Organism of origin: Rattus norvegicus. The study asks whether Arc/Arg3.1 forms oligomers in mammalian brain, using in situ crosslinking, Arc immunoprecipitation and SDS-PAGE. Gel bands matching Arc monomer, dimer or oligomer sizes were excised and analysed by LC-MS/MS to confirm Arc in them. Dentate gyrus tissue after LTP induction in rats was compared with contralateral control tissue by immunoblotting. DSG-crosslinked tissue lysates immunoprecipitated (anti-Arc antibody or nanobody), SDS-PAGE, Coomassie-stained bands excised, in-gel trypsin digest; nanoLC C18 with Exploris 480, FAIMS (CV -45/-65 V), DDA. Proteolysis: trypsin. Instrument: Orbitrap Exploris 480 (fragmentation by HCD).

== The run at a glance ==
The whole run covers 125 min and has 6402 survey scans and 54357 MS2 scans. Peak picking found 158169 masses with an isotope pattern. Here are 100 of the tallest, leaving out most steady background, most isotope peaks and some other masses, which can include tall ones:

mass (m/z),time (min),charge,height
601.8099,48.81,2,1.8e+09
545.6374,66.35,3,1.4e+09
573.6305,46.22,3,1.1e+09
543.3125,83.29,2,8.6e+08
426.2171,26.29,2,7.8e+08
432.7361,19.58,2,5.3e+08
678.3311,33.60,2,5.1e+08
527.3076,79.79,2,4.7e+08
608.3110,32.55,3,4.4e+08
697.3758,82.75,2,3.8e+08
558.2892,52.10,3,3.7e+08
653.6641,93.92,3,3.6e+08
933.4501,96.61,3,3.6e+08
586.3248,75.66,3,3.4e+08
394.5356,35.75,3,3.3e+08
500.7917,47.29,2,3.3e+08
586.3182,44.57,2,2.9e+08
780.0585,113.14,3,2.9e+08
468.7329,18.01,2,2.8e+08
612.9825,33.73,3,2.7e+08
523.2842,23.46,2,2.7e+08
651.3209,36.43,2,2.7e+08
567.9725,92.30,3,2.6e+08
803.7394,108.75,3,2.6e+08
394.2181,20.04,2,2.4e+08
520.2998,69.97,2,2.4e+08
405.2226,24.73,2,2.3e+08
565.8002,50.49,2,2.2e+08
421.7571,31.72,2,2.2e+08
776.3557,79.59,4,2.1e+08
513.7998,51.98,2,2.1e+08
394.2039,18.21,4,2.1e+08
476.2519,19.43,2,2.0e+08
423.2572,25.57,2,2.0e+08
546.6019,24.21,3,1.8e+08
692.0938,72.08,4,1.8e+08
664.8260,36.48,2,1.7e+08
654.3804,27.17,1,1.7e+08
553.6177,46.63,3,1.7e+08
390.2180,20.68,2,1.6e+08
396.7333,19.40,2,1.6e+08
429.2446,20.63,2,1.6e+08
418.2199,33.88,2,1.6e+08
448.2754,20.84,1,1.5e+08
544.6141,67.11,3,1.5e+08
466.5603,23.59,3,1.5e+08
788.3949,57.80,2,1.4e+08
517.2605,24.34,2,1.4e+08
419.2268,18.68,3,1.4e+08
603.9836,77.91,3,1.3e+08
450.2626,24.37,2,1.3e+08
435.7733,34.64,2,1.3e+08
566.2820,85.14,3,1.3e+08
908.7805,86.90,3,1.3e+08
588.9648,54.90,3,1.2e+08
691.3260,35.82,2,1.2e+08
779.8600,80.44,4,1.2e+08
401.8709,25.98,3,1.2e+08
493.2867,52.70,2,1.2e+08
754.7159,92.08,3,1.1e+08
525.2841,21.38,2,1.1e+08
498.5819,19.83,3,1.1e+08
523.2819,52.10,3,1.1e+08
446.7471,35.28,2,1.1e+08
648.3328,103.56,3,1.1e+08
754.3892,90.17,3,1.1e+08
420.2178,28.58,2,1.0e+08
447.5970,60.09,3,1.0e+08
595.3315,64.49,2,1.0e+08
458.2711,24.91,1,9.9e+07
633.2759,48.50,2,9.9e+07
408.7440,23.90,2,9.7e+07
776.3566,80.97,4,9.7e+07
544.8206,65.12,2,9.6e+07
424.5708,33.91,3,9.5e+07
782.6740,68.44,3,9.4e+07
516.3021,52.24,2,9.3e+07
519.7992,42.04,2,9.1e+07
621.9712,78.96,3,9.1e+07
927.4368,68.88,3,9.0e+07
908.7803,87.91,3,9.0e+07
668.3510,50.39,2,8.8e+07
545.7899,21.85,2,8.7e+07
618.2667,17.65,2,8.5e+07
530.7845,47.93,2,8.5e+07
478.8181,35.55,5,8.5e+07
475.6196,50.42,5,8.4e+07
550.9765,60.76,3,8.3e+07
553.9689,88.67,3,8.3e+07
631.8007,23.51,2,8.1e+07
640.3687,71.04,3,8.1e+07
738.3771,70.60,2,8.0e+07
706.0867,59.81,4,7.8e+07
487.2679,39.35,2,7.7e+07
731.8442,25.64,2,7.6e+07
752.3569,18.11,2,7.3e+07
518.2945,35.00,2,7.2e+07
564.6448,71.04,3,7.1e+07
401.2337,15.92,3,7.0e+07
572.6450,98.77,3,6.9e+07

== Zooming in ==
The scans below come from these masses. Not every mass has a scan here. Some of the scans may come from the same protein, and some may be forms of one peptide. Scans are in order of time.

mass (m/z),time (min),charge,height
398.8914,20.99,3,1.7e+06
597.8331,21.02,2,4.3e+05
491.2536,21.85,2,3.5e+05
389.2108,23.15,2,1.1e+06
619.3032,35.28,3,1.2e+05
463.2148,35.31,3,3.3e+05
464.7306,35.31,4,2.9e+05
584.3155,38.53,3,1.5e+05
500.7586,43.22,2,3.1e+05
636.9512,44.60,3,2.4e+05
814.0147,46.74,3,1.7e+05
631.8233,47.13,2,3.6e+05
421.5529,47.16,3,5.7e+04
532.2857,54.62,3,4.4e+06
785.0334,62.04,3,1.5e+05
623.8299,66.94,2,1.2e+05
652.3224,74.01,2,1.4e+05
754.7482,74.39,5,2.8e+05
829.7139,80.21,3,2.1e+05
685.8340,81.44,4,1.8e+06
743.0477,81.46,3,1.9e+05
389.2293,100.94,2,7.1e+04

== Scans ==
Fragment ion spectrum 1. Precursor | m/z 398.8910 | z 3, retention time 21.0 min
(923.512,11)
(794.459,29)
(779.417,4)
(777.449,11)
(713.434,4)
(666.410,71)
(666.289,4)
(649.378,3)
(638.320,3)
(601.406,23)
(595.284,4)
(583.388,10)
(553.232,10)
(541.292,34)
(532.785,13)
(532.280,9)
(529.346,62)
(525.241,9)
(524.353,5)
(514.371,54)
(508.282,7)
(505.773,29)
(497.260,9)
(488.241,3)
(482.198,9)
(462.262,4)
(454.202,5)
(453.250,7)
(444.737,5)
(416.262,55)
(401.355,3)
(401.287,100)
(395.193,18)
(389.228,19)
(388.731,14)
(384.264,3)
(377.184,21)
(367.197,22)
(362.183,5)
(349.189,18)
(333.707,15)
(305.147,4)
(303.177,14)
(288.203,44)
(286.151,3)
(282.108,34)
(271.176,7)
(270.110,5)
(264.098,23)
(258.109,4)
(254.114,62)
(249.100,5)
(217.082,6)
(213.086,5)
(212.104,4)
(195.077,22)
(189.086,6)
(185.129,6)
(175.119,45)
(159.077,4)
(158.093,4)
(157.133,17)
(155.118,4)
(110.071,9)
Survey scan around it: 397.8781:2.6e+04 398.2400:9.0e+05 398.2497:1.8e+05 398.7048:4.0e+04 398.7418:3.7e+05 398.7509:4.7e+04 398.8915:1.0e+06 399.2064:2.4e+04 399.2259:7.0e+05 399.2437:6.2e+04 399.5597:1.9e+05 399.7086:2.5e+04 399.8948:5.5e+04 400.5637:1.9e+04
Ions assigned: 666.41 (y5); 529.35 (y4); 416.26 (y3); 175.12 (y1); 541.29 (y9(2+)); 505.77 (y8(2+)); 794.46 (y6); 389.23 (y6-17(2+)); 157.13 (a2); 333.71 (y5(2+)); 303.18 (y2); 532.79 (y9-17(2+)); 923.51 (y7); 532.28 (y9-18(2+)); 482.20 (SEQH internal); 497.26 (y8-17(2+)); 110.07 (imm(H)); 453.25 (y7-18(2+)); 217.08 (SE internal); 185.13 (b2); 189.09 (SE-28 internal); 159.08 (AS internal); 158.09 (y1-17); 462.26 (y7(2+)); 258.11 (EQ internal); 649.38 (y5-17); 286.15 (y2-17)
Top hit: IASEQHILQR (very strong)
Protein: Acid sphingomyelinase-like phosphodiesterase (Smpdl3b, Q4V7D9)

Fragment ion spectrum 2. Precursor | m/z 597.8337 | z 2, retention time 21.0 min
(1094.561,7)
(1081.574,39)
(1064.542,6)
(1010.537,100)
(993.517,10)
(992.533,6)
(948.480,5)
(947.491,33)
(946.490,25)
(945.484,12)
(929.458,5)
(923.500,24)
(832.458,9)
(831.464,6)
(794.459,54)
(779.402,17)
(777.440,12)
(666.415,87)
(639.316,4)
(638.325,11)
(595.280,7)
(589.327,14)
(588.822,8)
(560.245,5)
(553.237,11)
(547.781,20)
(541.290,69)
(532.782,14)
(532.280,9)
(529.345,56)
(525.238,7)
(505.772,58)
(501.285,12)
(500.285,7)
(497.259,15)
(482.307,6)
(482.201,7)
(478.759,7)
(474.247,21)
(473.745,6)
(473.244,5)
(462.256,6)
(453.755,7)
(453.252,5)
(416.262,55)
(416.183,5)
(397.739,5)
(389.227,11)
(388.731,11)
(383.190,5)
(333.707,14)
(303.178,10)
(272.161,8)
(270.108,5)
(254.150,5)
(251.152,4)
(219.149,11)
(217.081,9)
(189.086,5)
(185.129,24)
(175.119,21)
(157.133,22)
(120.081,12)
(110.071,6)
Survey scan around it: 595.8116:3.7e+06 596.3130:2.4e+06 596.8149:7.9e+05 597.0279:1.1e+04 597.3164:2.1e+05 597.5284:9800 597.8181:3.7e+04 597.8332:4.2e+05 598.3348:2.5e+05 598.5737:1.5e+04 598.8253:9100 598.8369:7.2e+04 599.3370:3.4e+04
The same neutral mass as scan 1, at another charge and at about the same time. Shared peaks include scan 1's y3, y4, y5(2+), y6, y7, y7(2+), y8(2+) and y9(2+).
Ions assigned: 1010.54 (y8); 541.29 (y9(2+)); 505.77 (y8(2+)); 529.35 (y4); 416.26 (y3); 794.46 (y6); 1081.57 (y9); 185.13 (b2); 923.50 (y7); 157.13 (a2); 175.12 (y1); 779.40 (b7); 497.26 (y8-17(2+)); 589.33 (precursor-17(2+)); 333.71 (y5(2+)); 532.78 (y9-17(2+)); 777.44 (y6-17); 389.23 (y6-17(2+)); 993.52 (y8-17); 303.18 (y2); 532.28 (y9-18(2+)); 217.08 (SE internal); 588.82 (precursor-18(2+)); 272.16 (b3); 482.20 (SEQH internal); 992.53 (y8-18); 1064.54 (y9-17); 462.26 (y7(2+)); 110.07 (imm(H)); 383.19 (b4-18); 189.09 (SE-28 internal); 453.25 (y7-18(2+)); 397.74 (y6(2+)); 254.15 (b3-18); 251.15 (HI internal)
Top hit: IASEQHILQR (very strong)
Protein: Acid sphingomyelinase-like phosphodiesterase (Smpdl3b, Q4V7D9)

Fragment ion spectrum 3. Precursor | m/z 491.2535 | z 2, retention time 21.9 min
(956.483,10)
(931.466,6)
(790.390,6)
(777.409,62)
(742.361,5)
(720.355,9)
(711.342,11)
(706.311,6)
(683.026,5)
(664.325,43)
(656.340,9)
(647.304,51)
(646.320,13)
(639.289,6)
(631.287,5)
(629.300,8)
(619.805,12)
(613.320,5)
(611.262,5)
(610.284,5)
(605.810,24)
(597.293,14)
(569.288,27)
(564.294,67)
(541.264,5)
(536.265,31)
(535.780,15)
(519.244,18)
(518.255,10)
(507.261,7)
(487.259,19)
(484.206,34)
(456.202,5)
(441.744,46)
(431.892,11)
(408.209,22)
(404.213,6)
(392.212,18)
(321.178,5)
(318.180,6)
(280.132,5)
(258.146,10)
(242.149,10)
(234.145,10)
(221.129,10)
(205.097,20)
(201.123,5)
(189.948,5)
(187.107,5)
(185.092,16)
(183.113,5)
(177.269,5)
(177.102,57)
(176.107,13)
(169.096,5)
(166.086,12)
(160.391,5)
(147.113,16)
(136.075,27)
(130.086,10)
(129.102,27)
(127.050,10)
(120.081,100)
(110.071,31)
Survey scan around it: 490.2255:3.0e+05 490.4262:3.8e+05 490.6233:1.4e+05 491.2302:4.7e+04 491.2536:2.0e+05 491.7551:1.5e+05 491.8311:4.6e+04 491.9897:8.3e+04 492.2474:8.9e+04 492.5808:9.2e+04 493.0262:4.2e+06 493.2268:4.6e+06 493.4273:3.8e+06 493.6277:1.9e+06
Ions assigned: 120.08 (imm(F)); 777.41 (y7); 177.10 (a2); 647.30 (y6-17); 664.33 (y6); 536.27 (y5); 129.10 (y1-18); 408.21 (y4); 205.10 (b2); 519.24 (y5-17); 147.11 (y1); 646.32 (y6-18); 242.15 (LQ internal); 518.26 (y5-18); 234.15 (y2); 130.09 (y1-17); 318.18 (b3); 321.18 (y3)
Top hit: GFLQQSSSK (very strong)
Protein: Sodium-coupled neutral amino acid transporter 3 (Slc38a3, Q9JHZ9)

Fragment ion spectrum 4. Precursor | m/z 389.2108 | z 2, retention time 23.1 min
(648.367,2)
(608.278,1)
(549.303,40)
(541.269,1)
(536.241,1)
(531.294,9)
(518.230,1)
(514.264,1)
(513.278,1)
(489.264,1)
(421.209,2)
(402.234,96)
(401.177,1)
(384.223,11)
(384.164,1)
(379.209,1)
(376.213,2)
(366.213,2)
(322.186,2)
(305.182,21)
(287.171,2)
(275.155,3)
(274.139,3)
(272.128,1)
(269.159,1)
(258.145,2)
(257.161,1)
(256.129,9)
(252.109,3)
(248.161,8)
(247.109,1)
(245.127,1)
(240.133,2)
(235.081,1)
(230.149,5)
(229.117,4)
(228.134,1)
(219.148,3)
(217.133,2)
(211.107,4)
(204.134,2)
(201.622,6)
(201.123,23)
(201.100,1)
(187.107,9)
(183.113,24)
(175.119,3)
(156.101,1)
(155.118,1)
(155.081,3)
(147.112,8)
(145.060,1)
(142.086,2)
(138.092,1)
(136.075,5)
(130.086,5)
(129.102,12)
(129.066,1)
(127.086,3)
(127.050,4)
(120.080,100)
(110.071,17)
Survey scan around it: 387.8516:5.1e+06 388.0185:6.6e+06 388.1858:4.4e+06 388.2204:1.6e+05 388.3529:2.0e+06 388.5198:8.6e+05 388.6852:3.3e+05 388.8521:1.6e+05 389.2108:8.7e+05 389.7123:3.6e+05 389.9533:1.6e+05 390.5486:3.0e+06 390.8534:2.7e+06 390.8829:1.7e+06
Ions assigned: 120.08 (imm(F)); 402.23 (y4); 549.30 (y5); 201.12 (a2); 305.18 (y3); 129.10 (y1-18); 384.22 (y4-18); 531.29 (y5-18); 256.13 (PGT internal); 147.11 (y1); 248.16 (y2); 201.62 (y4(2+)); 130.09 (y1-17); 230.15 (y2-18); 229.12 (b2); 211.11 (b2-18); 155.08 (PG internal); 275.16 (y5(2+)); 127.09 (PG-28 internal); 287.17 (y3-18); 217.13 (FP-28 internal); 648.37 (y6); 245.13 (FP internal)
Top hit: EVFPGTK (very strong)
Protein: Acid sphingomyelinase-like phosphodiesterase (Smpdl3b, Q4V7D9)

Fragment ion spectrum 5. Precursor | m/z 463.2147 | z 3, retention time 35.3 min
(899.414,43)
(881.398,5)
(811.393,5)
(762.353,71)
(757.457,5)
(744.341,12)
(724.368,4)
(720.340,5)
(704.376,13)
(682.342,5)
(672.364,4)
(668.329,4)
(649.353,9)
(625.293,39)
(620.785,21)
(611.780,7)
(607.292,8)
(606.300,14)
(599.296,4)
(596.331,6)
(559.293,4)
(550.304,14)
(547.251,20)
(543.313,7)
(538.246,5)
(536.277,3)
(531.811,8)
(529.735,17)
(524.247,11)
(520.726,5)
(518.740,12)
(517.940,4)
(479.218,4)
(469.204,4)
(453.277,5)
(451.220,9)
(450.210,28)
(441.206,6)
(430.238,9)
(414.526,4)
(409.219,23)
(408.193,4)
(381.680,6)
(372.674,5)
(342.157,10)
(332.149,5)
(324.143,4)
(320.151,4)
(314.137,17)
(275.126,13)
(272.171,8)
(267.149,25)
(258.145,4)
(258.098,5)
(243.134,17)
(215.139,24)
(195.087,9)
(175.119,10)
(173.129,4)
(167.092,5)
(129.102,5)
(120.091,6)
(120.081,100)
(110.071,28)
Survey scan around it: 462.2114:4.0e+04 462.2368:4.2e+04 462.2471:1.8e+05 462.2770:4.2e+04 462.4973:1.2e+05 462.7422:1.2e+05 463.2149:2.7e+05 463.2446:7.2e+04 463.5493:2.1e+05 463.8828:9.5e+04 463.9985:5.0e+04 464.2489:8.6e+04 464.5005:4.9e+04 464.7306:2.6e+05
Ions assigned: 120.08 (imm(F)); 762.35 (y6); 899.41 (y7); 625.29 (y5); 450.21 (y7(2+)); 110.07 (imm(H)); 267.15 (a2); 409.22 (y3); 620.79 (y10(2+)); 547.25 (y9(2+)); 275.13 (HH internal); 744.34 (y6-18); 518.74 (y8(2+)); 524.25 (y4); 342.16 (FGH internal); 175.12 (y1); 195.09 (GH internal); 611.78 (y10-18(2+)); 381.68 (y6(2+)); 441.21 (y7-18(2+)); 372.67 (y6-18(2+)); 332.15 (GHH internal); 538.25 (y9-18(2+)); 881.40 (y7-18); 167.09 (GH-28 internal); 479.22 (FGHH internal); 469.20 (GHHH internal)
Top hit: FFGHHHTDSFR (very strong)
Protein: Acid sphingomyelinase-like phosphodiesterase (Smpdl3b, Q4V7D9)

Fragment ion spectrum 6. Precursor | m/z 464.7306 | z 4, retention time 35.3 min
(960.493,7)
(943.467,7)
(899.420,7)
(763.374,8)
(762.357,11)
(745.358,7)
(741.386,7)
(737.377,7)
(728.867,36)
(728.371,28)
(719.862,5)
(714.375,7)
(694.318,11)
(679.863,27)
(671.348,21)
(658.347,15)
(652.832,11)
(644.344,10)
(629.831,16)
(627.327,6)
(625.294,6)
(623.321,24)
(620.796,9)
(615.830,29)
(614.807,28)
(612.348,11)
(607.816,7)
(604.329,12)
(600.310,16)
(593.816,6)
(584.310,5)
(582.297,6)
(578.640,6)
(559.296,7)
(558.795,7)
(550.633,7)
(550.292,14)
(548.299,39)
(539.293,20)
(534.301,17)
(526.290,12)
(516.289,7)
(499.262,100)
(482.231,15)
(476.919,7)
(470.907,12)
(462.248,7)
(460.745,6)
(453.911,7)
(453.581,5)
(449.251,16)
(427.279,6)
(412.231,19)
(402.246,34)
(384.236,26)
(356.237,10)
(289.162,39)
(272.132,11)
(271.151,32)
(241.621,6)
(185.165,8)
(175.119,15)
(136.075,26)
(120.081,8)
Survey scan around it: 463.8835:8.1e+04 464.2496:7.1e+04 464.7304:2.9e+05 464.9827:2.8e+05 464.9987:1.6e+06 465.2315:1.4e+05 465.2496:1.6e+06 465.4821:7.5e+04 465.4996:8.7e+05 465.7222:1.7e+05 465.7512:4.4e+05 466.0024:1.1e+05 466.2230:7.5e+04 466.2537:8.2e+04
Relative to scan 5, this peptide measures about 468.27 Da heavier. The two peak together, so the shorter may have broken off the longer in the ion source. Recurring here: scan 5's y1, y5, y6, y7 and y10(2+).
Ions assigned: 175.12 (y1); 694.32 (y11(2+)); 762.36 (y6); 620.80 (y10(2+)); 120.08 (imm(F)); 185.17 (a2); 899.42 (y7); 625.29 (y5)
Top hit: VIAGQFFGHHHTDSFR (strong)
Protein: Acid sphingomyelinase-like phosphodiesterase (Smpdl3b, Q4V7D9)

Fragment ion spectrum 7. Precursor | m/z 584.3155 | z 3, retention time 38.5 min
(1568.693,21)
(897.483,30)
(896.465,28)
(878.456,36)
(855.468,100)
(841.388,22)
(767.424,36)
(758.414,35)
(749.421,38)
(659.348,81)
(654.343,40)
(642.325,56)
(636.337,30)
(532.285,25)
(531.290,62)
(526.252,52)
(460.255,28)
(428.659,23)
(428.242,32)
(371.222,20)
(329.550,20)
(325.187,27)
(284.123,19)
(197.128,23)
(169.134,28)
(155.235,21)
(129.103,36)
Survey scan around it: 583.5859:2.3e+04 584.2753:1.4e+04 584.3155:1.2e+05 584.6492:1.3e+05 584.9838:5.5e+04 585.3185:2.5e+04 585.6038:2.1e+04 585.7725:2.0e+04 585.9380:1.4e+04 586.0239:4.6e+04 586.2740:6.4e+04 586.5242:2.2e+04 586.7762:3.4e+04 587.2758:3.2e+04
Ions assigned: 855.47 (y8); 659.35 (y6); 531.29 (y5); 642.33 (y12(2+)); 526.25 (PGELE internal); 654.34 (b6); 749.42 (b7-18); 767.42 (b7); 878.46 (b8-18); 129.10 (y1-18); 758.41 (y7); 428.24 (y8(2+)); 636.34 (b6-18); 896.47 (b8); 169.13 (PV-28 internal); 460.26 (y4); 325.19 (PVQ internal); 197.13 (PV internal); 371.22 (b3); 284.12 (PGE internal)
Top hit: EKLPGELEPVQAAQNK (very strong)
Protein: Eukaryotic translation initiation factor 3 subunit G (Eif3g, Q5RK09)

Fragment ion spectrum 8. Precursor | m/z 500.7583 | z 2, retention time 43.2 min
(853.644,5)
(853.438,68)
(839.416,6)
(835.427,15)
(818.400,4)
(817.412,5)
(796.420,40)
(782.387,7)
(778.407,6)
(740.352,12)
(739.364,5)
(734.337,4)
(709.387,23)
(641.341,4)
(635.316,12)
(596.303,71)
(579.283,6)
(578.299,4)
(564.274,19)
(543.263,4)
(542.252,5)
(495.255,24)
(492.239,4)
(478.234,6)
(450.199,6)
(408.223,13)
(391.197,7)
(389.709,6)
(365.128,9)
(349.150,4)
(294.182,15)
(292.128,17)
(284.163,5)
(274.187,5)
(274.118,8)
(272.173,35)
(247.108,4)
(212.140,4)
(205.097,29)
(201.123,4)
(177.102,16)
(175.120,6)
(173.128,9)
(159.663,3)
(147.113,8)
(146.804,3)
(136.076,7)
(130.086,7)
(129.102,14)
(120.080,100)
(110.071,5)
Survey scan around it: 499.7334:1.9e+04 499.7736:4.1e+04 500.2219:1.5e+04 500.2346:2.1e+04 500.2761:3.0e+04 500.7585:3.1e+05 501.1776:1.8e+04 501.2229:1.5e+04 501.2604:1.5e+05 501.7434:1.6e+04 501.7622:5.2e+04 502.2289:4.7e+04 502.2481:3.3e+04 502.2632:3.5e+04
Ions assigned: 120.08 (imm(F)); 596.30 (y5); 853.44 (y8); 796.42 (y7); 205.10 (b2); 495.26 (y4); 709.39 (y6); 292.13 (b3); 177.10 (a2); 294.18 (y2); 835.43 (y8-18); 129.10 (y1-18); 408.22 (y3); 173.13 (SL-28 internal); 147.11 (y1); 274.12 (b3-18); 391.20 (y3-17); 130.09 (y1-17); 579.28 (y5-17); 450.20 (TSNF internal); 778.41 (y7-18); 478.23 (y4-17); 389.71 (y7-18(2+)); 349.15 (SNF internal); 201.12 (SL internal)
Top hit: FGSLTSNFK (very strong)
Protein: Fibrinogen alpha chain (Fga, P06399)

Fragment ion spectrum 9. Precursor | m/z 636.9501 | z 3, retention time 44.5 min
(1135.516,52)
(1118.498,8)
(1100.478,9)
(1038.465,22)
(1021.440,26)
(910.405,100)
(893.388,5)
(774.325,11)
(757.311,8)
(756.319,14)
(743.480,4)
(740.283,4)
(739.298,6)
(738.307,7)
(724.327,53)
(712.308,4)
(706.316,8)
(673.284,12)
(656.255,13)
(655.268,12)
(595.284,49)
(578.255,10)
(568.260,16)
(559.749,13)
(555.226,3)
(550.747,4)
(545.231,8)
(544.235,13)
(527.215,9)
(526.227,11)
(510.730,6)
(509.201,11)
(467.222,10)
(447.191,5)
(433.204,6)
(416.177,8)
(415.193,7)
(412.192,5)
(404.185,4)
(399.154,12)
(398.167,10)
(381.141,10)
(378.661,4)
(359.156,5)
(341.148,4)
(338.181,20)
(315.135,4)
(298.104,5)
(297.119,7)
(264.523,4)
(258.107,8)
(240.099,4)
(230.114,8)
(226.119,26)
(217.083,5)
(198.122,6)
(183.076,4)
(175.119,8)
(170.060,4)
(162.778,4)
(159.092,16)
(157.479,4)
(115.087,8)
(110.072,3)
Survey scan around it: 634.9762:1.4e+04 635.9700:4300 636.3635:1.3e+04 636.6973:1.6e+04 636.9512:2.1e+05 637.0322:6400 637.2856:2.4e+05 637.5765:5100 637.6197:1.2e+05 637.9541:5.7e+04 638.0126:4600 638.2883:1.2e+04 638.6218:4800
Ions assigned: 910.41 (y6); 724.33 (y5); 1135.52 (y8); 595.28 (y4); 226.12 (PQ internal); 1021.44 (y7-17); 1038.47 (y7); 338.18 (y2); 159.09 (imm(W)); 568.26 (y8(2+)); 756.32 (b7-18); 544.24 (b5); 559.75 (y8-17(2+)); 656.26 (b6-17); 399.15 (b4-17); 655.27 (b6-18); 673.28 (b6); 526.23 (b5-18); 774.33 (b7); 578.26 (y4-17); 467.22 (y3); 398.17 (b4-18); 527.22 (b5-17); 706.32 (y5-18); 230.11 (TQ internal); 416.18 (b4); 258.11 (QE internal); 1118.50 (y8-17); 175.12 (y1); 297.12 (b3-18); 510.73 (y7-18(2+)); 198.12 (PQ-28 internal); 359.16 (TQE internal); 298.10 (b3-17); 447.19 (y6-17(2+)); 893.39 (y6-17); 217.08 (DT internal); 183.08 (b2-17); 341.15 (TQE-18 internal); 240.10 (QE-18 internal)
Top hit: QADTQETPQWEQEYR (very strong)
Protein: Acid sphingomyelinase-like phosphodiesterase (Smpdl3b, Q4V7D9)

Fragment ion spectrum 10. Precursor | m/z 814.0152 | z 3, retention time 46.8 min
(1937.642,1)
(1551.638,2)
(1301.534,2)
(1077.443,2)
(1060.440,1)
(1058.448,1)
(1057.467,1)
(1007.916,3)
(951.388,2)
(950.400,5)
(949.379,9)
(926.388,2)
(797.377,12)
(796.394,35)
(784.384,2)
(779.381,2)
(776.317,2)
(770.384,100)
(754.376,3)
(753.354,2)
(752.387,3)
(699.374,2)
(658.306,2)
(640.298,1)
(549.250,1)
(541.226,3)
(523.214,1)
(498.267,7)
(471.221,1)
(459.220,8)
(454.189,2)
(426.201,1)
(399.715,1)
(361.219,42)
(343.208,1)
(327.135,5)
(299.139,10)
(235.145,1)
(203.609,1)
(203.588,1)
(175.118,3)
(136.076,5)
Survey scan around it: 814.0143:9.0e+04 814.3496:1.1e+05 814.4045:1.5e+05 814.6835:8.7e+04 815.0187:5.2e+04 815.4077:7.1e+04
Ions assigned: 299.14 (a2); 949.38 (y7); 327.14 (b2); 136.08 (imm(Y)); 175.12 (y1); 1007.92 (y16(2+)); 1077.44 (y8); 926.39 (y15(2+)); 1301.53 (y10); 1551.64 (y12); 776.32 (y12(2+)); 1057.47 (y17(2+)); 549.25 (y4); 426.20 (b3)
Top hit: YYVYNSVSYSHQPC(cam)E(me)DVC(cam)R (moderate); or YYVYNSVSYSHQPC(cam)ED(me)VC(cam)R (very weak)
Same sequence; the site is what is uncertain.
Protein: Acid sphingomyelinase-like phosphodiesterase (Smpdl3b, Q4V7D9), if the peptide is right

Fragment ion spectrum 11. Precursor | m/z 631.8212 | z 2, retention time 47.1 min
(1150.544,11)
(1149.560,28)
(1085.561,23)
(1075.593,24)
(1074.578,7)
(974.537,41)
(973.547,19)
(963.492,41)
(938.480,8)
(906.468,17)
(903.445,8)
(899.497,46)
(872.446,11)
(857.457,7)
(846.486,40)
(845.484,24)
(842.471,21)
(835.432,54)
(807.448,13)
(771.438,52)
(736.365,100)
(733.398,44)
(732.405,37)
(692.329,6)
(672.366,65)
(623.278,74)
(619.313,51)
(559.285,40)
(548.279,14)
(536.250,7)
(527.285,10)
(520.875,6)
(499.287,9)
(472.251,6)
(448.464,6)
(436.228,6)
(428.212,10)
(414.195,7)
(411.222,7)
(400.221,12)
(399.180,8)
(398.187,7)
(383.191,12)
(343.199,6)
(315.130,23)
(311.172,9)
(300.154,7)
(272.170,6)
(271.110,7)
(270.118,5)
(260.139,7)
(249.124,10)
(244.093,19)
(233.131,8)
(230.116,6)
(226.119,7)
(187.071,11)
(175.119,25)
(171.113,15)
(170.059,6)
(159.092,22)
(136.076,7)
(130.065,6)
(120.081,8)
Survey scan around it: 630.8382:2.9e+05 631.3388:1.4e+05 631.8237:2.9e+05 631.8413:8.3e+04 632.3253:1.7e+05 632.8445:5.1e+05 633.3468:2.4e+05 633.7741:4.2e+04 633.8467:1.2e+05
Ions assigned: 736.37 (y6); 623.28 (y5); 672.37 (y6-64); 835.43 (y7); 771.44 (y7-64); 899.50 (y9-64); 963.49 (y9); 559.29 (y5-64); 1149.56 (y11); 175.12 (y1); 1085.56 (y11-64); 315.13 (GEGA internal); 842.47 (y8-64); 244.09 (GEG internal); 906.47 (y8); 171.11 (b2); 400.22 (a5); 527.29 (b6); 428.21 (b5); 499.29 (a6); 300.15 (b3); 536.25 (y4); 472.25 (y4-64)
Top hit: LGEGAVLSM(ox)VDR (very strong)
Protein: Acid sphingomyelinase-like phosphodiesterase (Smpdl3b, Q4V7D9)
Probable second peptide in the scan: WTQLLANSATR/2 at m/z 630.84, with 548.28 (y5); 619.31 (y6); 845.48 (y8); 973.55 (y9)

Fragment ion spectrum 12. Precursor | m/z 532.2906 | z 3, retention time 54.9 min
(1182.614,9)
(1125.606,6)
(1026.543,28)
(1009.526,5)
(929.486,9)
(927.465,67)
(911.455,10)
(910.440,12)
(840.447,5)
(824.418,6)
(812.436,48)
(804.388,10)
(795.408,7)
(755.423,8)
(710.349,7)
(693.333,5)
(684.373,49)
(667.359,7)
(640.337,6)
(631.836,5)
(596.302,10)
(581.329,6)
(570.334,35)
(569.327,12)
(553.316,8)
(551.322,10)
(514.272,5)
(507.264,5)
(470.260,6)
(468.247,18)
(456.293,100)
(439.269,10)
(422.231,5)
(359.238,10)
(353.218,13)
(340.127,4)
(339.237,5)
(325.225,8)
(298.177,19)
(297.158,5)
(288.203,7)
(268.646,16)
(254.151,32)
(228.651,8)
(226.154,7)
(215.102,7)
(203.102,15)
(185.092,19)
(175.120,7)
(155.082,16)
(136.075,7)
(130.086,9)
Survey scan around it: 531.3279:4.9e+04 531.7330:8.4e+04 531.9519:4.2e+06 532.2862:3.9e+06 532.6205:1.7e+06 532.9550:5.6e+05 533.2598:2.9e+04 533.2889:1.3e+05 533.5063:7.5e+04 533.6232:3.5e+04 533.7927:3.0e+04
Ions assigned: 456.29 (y4); 927.47 (y9); 684.37 (y6); 812.44 (y8); 570.33 (y5); 254.15 (PGV internal); 1026.54 (y10); 298.18 (b3-18); 185.09 (b2-18); 468.25 (PGVVD internal); 155.08 (PG internal); 203.10 (b2); 353.22 (PGVV internal); 910.44 (y9-17); 569.33 (b6); 359.24 (y3); 439.27 (y4-17); 551.32 (b6-18); 1182.61 (y12); 755.42 (y7); 553.32 (y5-17); 228.65 (y4(2+)); 288.20 (y2); 215.10 (VD internal); 175.12 (y1); 795.41 (y8-17); 667.36 (y6-17); 640.34 (y13(2+)); 470.26 (b5); 1125.61 (y11); 1009.53 (y10-17); 840.45 (b9); 631.84 (y13-17(2+))
Top hit: TTLPGVVDGANNPAIR (very strong)
Protein: Acid sphingomyelinase-like phosphodiesterase (Smpdl3b, Q4V7D9)

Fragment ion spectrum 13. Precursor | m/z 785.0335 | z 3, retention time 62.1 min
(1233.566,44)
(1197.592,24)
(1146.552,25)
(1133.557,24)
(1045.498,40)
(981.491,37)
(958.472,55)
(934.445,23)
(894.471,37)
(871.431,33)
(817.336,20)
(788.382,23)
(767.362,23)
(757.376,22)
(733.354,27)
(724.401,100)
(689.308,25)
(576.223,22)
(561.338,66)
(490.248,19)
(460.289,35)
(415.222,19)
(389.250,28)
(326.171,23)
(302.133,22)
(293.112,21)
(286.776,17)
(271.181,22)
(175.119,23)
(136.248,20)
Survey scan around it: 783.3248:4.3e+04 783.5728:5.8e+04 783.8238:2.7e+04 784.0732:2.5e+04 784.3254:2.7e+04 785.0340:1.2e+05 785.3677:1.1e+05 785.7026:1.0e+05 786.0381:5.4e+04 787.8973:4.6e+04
Ions assigned: 724.40 (y6); 561.34 (y5); 958.47 (y8); 1233.57 (y11); 1045.50 (y9); 894.47 (y8-64); 460.29 (y4); 871.43 (y7); 389.25 (y3); 1146.55 (y10); 689.31 (b6-18); 788.38 (b7-18); 175.12 (y1); 326.17 (b3-18); 934.45 (b8); 302.13 (TEA internal); 293.11 (YE internal); 415.22 (b4)
Top hit: LTEAYEVQDASTSSM(ox)YTALTR (very strong)
Protein: Acid sphingomyelinase-like phosphodiesterase (Smpdl3b, Q4V7D9)

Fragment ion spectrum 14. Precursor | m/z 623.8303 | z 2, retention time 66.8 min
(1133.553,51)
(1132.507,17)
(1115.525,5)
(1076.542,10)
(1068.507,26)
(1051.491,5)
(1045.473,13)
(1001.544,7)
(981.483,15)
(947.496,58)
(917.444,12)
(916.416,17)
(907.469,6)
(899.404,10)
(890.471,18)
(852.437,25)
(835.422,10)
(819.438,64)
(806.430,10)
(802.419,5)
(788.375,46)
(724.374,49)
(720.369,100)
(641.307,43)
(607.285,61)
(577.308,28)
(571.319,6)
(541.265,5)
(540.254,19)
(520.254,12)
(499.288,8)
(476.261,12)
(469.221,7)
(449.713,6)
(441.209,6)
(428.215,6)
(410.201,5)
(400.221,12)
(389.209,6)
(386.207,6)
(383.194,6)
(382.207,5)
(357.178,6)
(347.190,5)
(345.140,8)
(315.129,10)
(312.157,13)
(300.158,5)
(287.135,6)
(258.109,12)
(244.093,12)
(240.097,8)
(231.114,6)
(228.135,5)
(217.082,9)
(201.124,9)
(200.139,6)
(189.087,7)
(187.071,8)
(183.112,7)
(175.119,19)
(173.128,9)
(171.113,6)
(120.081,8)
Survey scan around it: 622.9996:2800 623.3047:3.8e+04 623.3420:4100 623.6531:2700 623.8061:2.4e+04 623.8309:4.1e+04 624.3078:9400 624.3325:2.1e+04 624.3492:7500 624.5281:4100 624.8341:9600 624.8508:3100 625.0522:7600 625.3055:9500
Against scan 11, this peptide measures about 15.98 Da lighter. The peaks in common include that scan's b2, b3, b5 and y1. Moved by the same mass: scan 11's y5 to 607.29, y6 to 720.37, y7 to 819.44, y8 to 890.47, y9 to 947.50.
Ions assigned: 720.37 (y6); 819.44 (y7); 607.29 (y5); 947.50 (y9); 1133.55 (y11); 175.12 (y1); 890.47 (y8); 400.22 (a5); 244.09 (GEG internal); 520.25 (y4); 258.11 (EGA internal); 1076.54 (y10); 315.13 (GEGA internal); 201.12 (LS internal); 173.13 (LS-28 internal); 240.10 (EGA-18 internal); 187.07 (GE internal); 183.11 (LS-18 internal); 171.11 (b2); 389.21 (y3); 428.22 (b5); 231.11 (MV internal); 357.18 (b4); 300.16 (b3); 410.20 (b5-18); 802.42 (y7-17); 228.14 (GAV internal)
Top hit: LGEGAVLSMVDR (strong)
Protein: Acid sphingomyelinase-like phosphodiesterase (Smpdl3b, Q4V7D9)

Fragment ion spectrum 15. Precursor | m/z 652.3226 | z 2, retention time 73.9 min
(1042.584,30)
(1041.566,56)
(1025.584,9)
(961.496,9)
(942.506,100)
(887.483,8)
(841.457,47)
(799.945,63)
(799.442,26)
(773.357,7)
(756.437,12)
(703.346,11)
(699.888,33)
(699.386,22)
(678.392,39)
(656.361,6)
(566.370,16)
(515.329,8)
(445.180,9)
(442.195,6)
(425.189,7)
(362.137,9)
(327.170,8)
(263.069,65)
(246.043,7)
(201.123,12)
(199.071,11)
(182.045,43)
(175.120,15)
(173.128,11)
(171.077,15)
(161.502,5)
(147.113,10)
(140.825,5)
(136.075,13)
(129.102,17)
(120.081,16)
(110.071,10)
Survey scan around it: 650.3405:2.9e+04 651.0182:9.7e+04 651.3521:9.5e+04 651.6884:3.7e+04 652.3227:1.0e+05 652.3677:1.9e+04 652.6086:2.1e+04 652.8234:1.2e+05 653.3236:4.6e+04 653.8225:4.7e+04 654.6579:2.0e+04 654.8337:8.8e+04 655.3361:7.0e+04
Ions assigned: 942.51 (y7); 263.07 (b2); 1041.57 (y8); 841.46 (y6); 678.39 (y5); 175.12 (y1); 136.08 (imm(Y)); 201.12 (VT internal); 199.07 (b2-64); 173.13 (VT-28 internal); 362.14 (b3); 445.18 (b4-18); 515.33 (y4)
Top hit: DM(ox)VTYYLNLR (very strong)
Protein: Acid sphingomyelinase-like phosphodiesterase (Smpdl3b, Q4V7D9)

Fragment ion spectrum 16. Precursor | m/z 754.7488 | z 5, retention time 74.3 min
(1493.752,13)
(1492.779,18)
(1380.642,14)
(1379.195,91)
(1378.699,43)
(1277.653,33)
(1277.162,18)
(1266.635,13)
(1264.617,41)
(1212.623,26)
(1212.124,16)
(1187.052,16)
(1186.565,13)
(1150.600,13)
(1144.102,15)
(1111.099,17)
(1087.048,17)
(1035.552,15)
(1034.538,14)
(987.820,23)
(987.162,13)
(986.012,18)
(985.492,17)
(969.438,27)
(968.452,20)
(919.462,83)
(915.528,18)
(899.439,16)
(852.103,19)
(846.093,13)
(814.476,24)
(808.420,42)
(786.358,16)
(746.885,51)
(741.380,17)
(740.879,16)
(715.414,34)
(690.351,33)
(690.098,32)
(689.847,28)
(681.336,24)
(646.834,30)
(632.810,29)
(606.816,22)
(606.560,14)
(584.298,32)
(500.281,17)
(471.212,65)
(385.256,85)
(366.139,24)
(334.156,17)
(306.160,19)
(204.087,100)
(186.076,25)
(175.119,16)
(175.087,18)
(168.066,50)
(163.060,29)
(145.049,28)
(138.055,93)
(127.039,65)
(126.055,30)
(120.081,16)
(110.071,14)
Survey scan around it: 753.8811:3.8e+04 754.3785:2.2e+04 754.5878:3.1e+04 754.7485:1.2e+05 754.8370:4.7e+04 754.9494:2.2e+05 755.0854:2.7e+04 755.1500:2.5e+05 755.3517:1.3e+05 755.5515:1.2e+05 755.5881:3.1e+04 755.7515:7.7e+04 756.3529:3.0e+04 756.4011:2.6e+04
Ions assigned: 204.09 (oxonium HexNAc); 138.06 (oxonium HexNAc fragment); 1379.20 (Y1(2+) M+1); 385.26 (y3); 919.46 (Y1(3+)); 471.21 (b3); 168.07 (oxonium HexNAc-2H2O); 1378.70 (Y1(2+)); 1264.62 (b10); 715.41 (y6); 690.35 (Y1(4+) M+2); 1277.65 (Y0(2+) M+1); 690.10 (Y1(4+) M+1); 584.30 (b4); 632.81 (b10(2+)); 689.85 (Y1(4+)); 186.08 (oxonium HexNAc-H2O); 366.14 (oxonium HexHexNAc); 681.34 (b11(2+)); 814.48 (y7); 306.16 (a2); 1277.16 (Y0(2+)); 915.53 (y8); 500.28 (y4); 334.16 (b2); 899.44 (b7); 120.08 (imm(F)); 175.12 (y1); 786.36 (b6); 110.07 (imm(H)); 987.16 (Y2(3+))
Top hit: FWHISDLHLDPN(HexNAc2Hex5)YTVSKDPLR (strong)
Protein: Acid sphingomyelinase-like phosphodiesterase (Smpdl3b, Q4V7D9)

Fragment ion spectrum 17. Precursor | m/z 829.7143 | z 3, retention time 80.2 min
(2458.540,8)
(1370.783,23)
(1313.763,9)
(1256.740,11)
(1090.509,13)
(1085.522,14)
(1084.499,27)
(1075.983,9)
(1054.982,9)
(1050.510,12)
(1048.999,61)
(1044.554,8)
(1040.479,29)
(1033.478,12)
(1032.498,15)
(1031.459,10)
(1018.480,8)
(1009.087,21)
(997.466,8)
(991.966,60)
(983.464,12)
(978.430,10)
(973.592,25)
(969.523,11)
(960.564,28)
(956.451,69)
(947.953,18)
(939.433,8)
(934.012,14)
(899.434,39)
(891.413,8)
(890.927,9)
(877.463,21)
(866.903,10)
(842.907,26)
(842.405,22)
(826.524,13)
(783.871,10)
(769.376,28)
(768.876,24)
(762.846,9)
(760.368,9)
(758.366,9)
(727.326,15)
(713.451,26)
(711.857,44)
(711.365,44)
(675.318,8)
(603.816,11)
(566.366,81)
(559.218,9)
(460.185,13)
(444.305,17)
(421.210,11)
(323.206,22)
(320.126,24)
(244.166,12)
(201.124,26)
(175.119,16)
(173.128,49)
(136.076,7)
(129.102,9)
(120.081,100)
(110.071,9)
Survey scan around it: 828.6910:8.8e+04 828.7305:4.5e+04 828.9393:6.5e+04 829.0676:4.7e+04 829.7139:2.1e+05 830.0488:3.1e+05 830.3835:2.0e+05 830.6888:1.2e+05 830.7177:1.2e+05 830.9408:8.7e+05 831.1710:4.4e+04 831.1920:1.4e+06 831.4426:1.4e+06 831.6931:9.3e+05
Ions assigned: 120.08 (imm(F)); 956.45 (y16(2+)); 1049.00 (y18(2+)); 991.97 (y17(2+)); 711.37 (y12(2+)); 899.43 (y15(2+)); 1040.48 (y18-17(2+)); 769.38 (y13(2+) M+1); 1084.50 (y19(2+)); 842.91 (y14(2+) M+1); 768.88 (y13(2+)); 320.13 (b3); 842.41 (y14(2+)); 947.95 (y16-17(2+)); 444.31 (y3); 175.12 (y1); 983.46 (y17-17(2+)); 603.82 (y10(2+)); 1075.98 (y19-17(2+)); 758.37 (y6-17); 760.37 (y13-17(2+)); 890.93 (y15-17(2+)); 559.22 (b6-17)
Top hit: GDFANANNFDNTFGQVSEDLRR (very strong)
Protein: Fibrinogen alpha chain (Fga, P06399)

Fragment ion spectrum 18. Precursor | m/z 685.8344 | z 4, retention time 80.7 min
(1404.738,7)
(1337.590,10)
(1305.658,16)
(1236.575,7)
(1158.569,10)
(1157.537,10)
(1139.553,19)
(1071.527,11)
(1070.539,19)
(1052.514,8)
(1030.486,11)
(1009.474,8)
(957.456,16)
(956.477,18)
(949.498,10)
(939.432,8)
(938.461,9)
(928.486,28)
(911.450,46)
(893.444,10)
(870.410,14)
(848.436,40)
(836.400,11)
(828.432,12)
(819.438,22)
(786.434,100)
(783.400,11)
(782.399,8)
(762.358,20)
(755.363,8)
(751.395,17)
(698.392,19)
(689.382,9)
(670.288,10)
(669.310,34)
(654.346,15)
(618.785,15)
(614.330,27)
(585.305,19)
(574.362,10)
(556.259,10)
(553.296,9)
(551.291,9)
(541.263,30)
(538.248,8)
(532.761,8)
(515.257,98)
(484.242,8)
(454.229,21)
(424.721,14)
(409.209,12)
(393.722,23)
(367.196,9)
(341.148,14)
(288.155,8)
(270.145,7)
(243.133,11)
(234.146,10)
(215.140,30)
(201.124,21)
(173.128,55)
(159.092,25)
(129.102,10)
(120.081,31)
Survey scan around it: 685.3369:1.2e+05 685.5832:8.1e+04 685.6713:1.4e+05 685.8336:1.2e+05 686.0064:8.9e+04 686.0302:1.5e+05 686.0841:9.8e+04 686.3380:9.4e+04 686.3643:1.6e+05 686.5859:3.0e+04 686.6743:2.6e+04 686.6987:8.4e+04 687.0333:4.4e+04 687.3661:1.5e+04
Ions assigned: 515.26 (y4); 848.44 (y7); 669.31 (y12(2+)); 120.08 (imm(F)); 215.14 (a2); 928.49 (a8); 614.33 (y5); 159.09 (imm(W)); 762.36 (y13(2+)); 698.39 (PKPDFI internal); 585.31 (PKPDF internal); 956.48 (b8); 751.40 (y6); 957.46 (y16-17(2+)); 1305.66 (y22(2+)); 618.79 (y11(2+)); 341.15 (PNE internal); 424.72 (y7(2+)); 243.13 (b2); 1337.59 (y12); 949.50 (y8); 367.20 (y6-18(2+)); 938.46 (b8-18); 939.43 (b8-17); 532.76 (y9(2+)); 1052.51 (b9-17); 1236.58 (y11)
Top hit: EIEPKPDFIFWTGDDTPHVPNER via the M+1 peak (very strong)
Protein: Acid sphingomyelinase-like phosphodiesterase (Smpdl3b, Q4V7D9)

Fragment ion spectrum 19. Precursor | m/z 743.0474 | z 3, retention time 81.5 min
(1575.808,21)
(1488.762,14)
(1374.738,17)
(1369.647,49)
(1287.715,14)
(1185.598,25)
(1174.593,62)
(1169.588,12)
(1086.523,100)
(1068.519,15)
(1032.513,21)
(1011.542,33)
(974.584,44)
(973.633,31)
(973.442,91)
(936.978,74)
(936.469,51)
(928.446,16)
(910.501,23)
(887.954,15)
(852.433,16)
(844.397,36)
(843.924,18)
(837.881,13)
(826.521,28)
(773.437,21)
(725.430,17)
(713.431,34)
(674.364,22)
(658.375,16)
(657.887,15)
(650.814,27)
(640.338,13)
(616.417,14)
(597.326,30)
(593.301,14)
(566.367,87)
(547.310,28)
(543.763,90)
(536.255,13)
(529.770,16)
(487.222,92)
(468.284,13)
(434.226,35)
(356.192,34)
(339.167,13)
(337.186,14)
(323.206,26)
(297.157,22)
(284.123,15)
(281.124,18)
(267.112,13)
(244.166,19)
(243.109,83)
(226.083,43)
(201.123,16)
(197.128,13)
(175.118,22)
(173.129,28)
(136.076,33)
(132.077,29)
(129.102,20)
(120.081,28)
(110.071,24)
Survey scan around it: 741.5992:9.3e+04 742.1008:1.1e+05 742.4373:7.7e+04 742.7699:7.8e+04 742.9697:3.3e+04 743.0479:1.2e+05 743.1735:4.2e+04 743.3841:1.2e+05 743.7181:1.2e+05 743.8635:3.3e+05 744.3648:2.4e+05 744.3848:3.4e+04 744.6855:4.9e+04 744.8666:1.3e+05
Ions assigned: 243.11 (b2); 936.98 (y16(2+) M+1); 1174.59 (y9); 936.47 (y16(2+)); 226.08 (b2-17); 356.19 (b3); 1011.54 (y8); 136.08 (imm(Y)); 110.07 (imm(H)); 910.50 (y7); 674.36 (y5); 175.12 (y1); 297.16 (PAQ internal); 1575.81 (y13); 773.44 (y6); 843.92 (y14-17(2+)); 1374.74 (y11); 852.43 (y14(2+)); 887.95 (y15(2+)); 1488.76 (y12); 339.17 (b3-17)
Top hit: NQLPAQSNSIYTHVAELWR (very strong)
Protein: Acid sphingomyelinase-like phosphodiesterase (Smpdl3b, Q4V7D9)

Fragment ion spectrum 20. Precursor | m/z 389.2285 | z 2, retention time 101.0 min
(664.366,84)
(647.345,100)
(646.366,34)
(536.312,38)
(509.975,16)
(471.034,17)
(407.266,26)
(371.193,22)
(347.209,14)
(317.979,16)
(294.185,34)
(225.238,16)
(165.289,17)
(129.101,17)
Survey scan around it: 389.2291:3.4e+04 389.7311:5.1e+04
Ions assigned: 647.35 (y6-17); 664.37 (y6); 536.31 (y4); 646.37 (y6-18); 407.27 (y3); 371.19 (b4); 129.10 (y1-18)
Top hit: LAGEFLK (weak)
Protein: Probable ATP-dependent RNA helicase DDX4 (Ddx4, Q64060), if the peptide is right

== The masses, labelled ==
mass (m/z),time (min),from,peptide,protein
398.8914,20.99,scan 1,IASEQHILQR,Smpdl3b
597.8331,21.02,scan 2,IASEQHILQR,Smpdl3b
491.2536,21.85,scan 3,GFLQQSSSK,Slc38a3
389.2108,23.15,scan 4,EVFPGTK,Smpdl3b
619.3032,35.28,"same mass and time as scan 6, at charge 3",VIAGQFFGHHHTDSFR,Smpdl3b
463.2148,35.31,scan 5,FFGHHHTDSFR,Smpdl3b
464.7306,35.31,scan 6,VIAGQFFGHHHTDSFR,Smpdl3b
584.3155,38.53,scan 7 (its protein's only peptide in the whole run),EKLPGELEPVQAAQNK,Eif3g (rests on one peptide)
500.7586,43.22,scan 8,FGSLTSNFK,Fga
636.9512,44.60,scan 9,QADTQETPQWEQEYR,Smpdl3b
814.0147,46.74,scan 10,YYVYNSVSYSHQPC(cam)E(me)DVC(cam)R (uncertain),"Smpdl3b, if the peptide is right"
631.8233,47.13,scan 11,LGEGAVLSM(ox)VDR,Smpdl3b
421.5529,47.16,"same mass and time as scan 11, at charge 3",LGEGAVLSM(ox)VDR,Smpdl3b
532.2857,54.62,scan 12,TTLPGVVDGANNPAIR,Smpdl3b
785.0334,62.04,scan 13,LTEAYEVQDASTSSM(ox)YTALTR,Smpdl3b
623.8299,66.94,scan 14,LGEGAVLSMVDR,Smpdl3b
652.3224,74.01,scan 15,DM(ox)VTYYLNLR,Smpdl3b
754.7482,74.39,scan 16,FWHISDLHLDPN(HexNAc2Hex5)YTVSKDPLR,Smpdl3b
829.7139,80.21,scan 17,GDFANANNFDNTFGQVSEDLRR,Fga
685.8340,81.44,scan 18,EIEPKPDFIFWTGDDTPHVPNER via the M+1 peak,Smpdl3b
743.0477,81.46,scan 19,NQLPAQSNSIYTHVAELWR,Smpdl3b
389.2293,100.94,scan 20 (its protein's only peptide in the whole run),LAGEFLK (uncertain),"Ddx4, if the peptide is right (rests on one peptide)"

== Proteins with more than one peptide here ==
- Scans 1, 2, 4, 5, 6, 9, 11, 12, 13, 14, 15, 16, 18 and 19: 12 peptides of Acid sphingomyelinase-like phosphodiesterase (Smpdl3b, Q4V7D9). These scans cover residues 23-43, 80-114, 121-127, 141-159, 269-284, 308-323 and 336-391 of its 456 residues. Scan 10 may belong here too.
- Scans 8 and 17: 2 peptides of Fibrinogen alpha chain (Fga, P06399). These scans cover residues 116-137 and 468-476 of its 782 residues.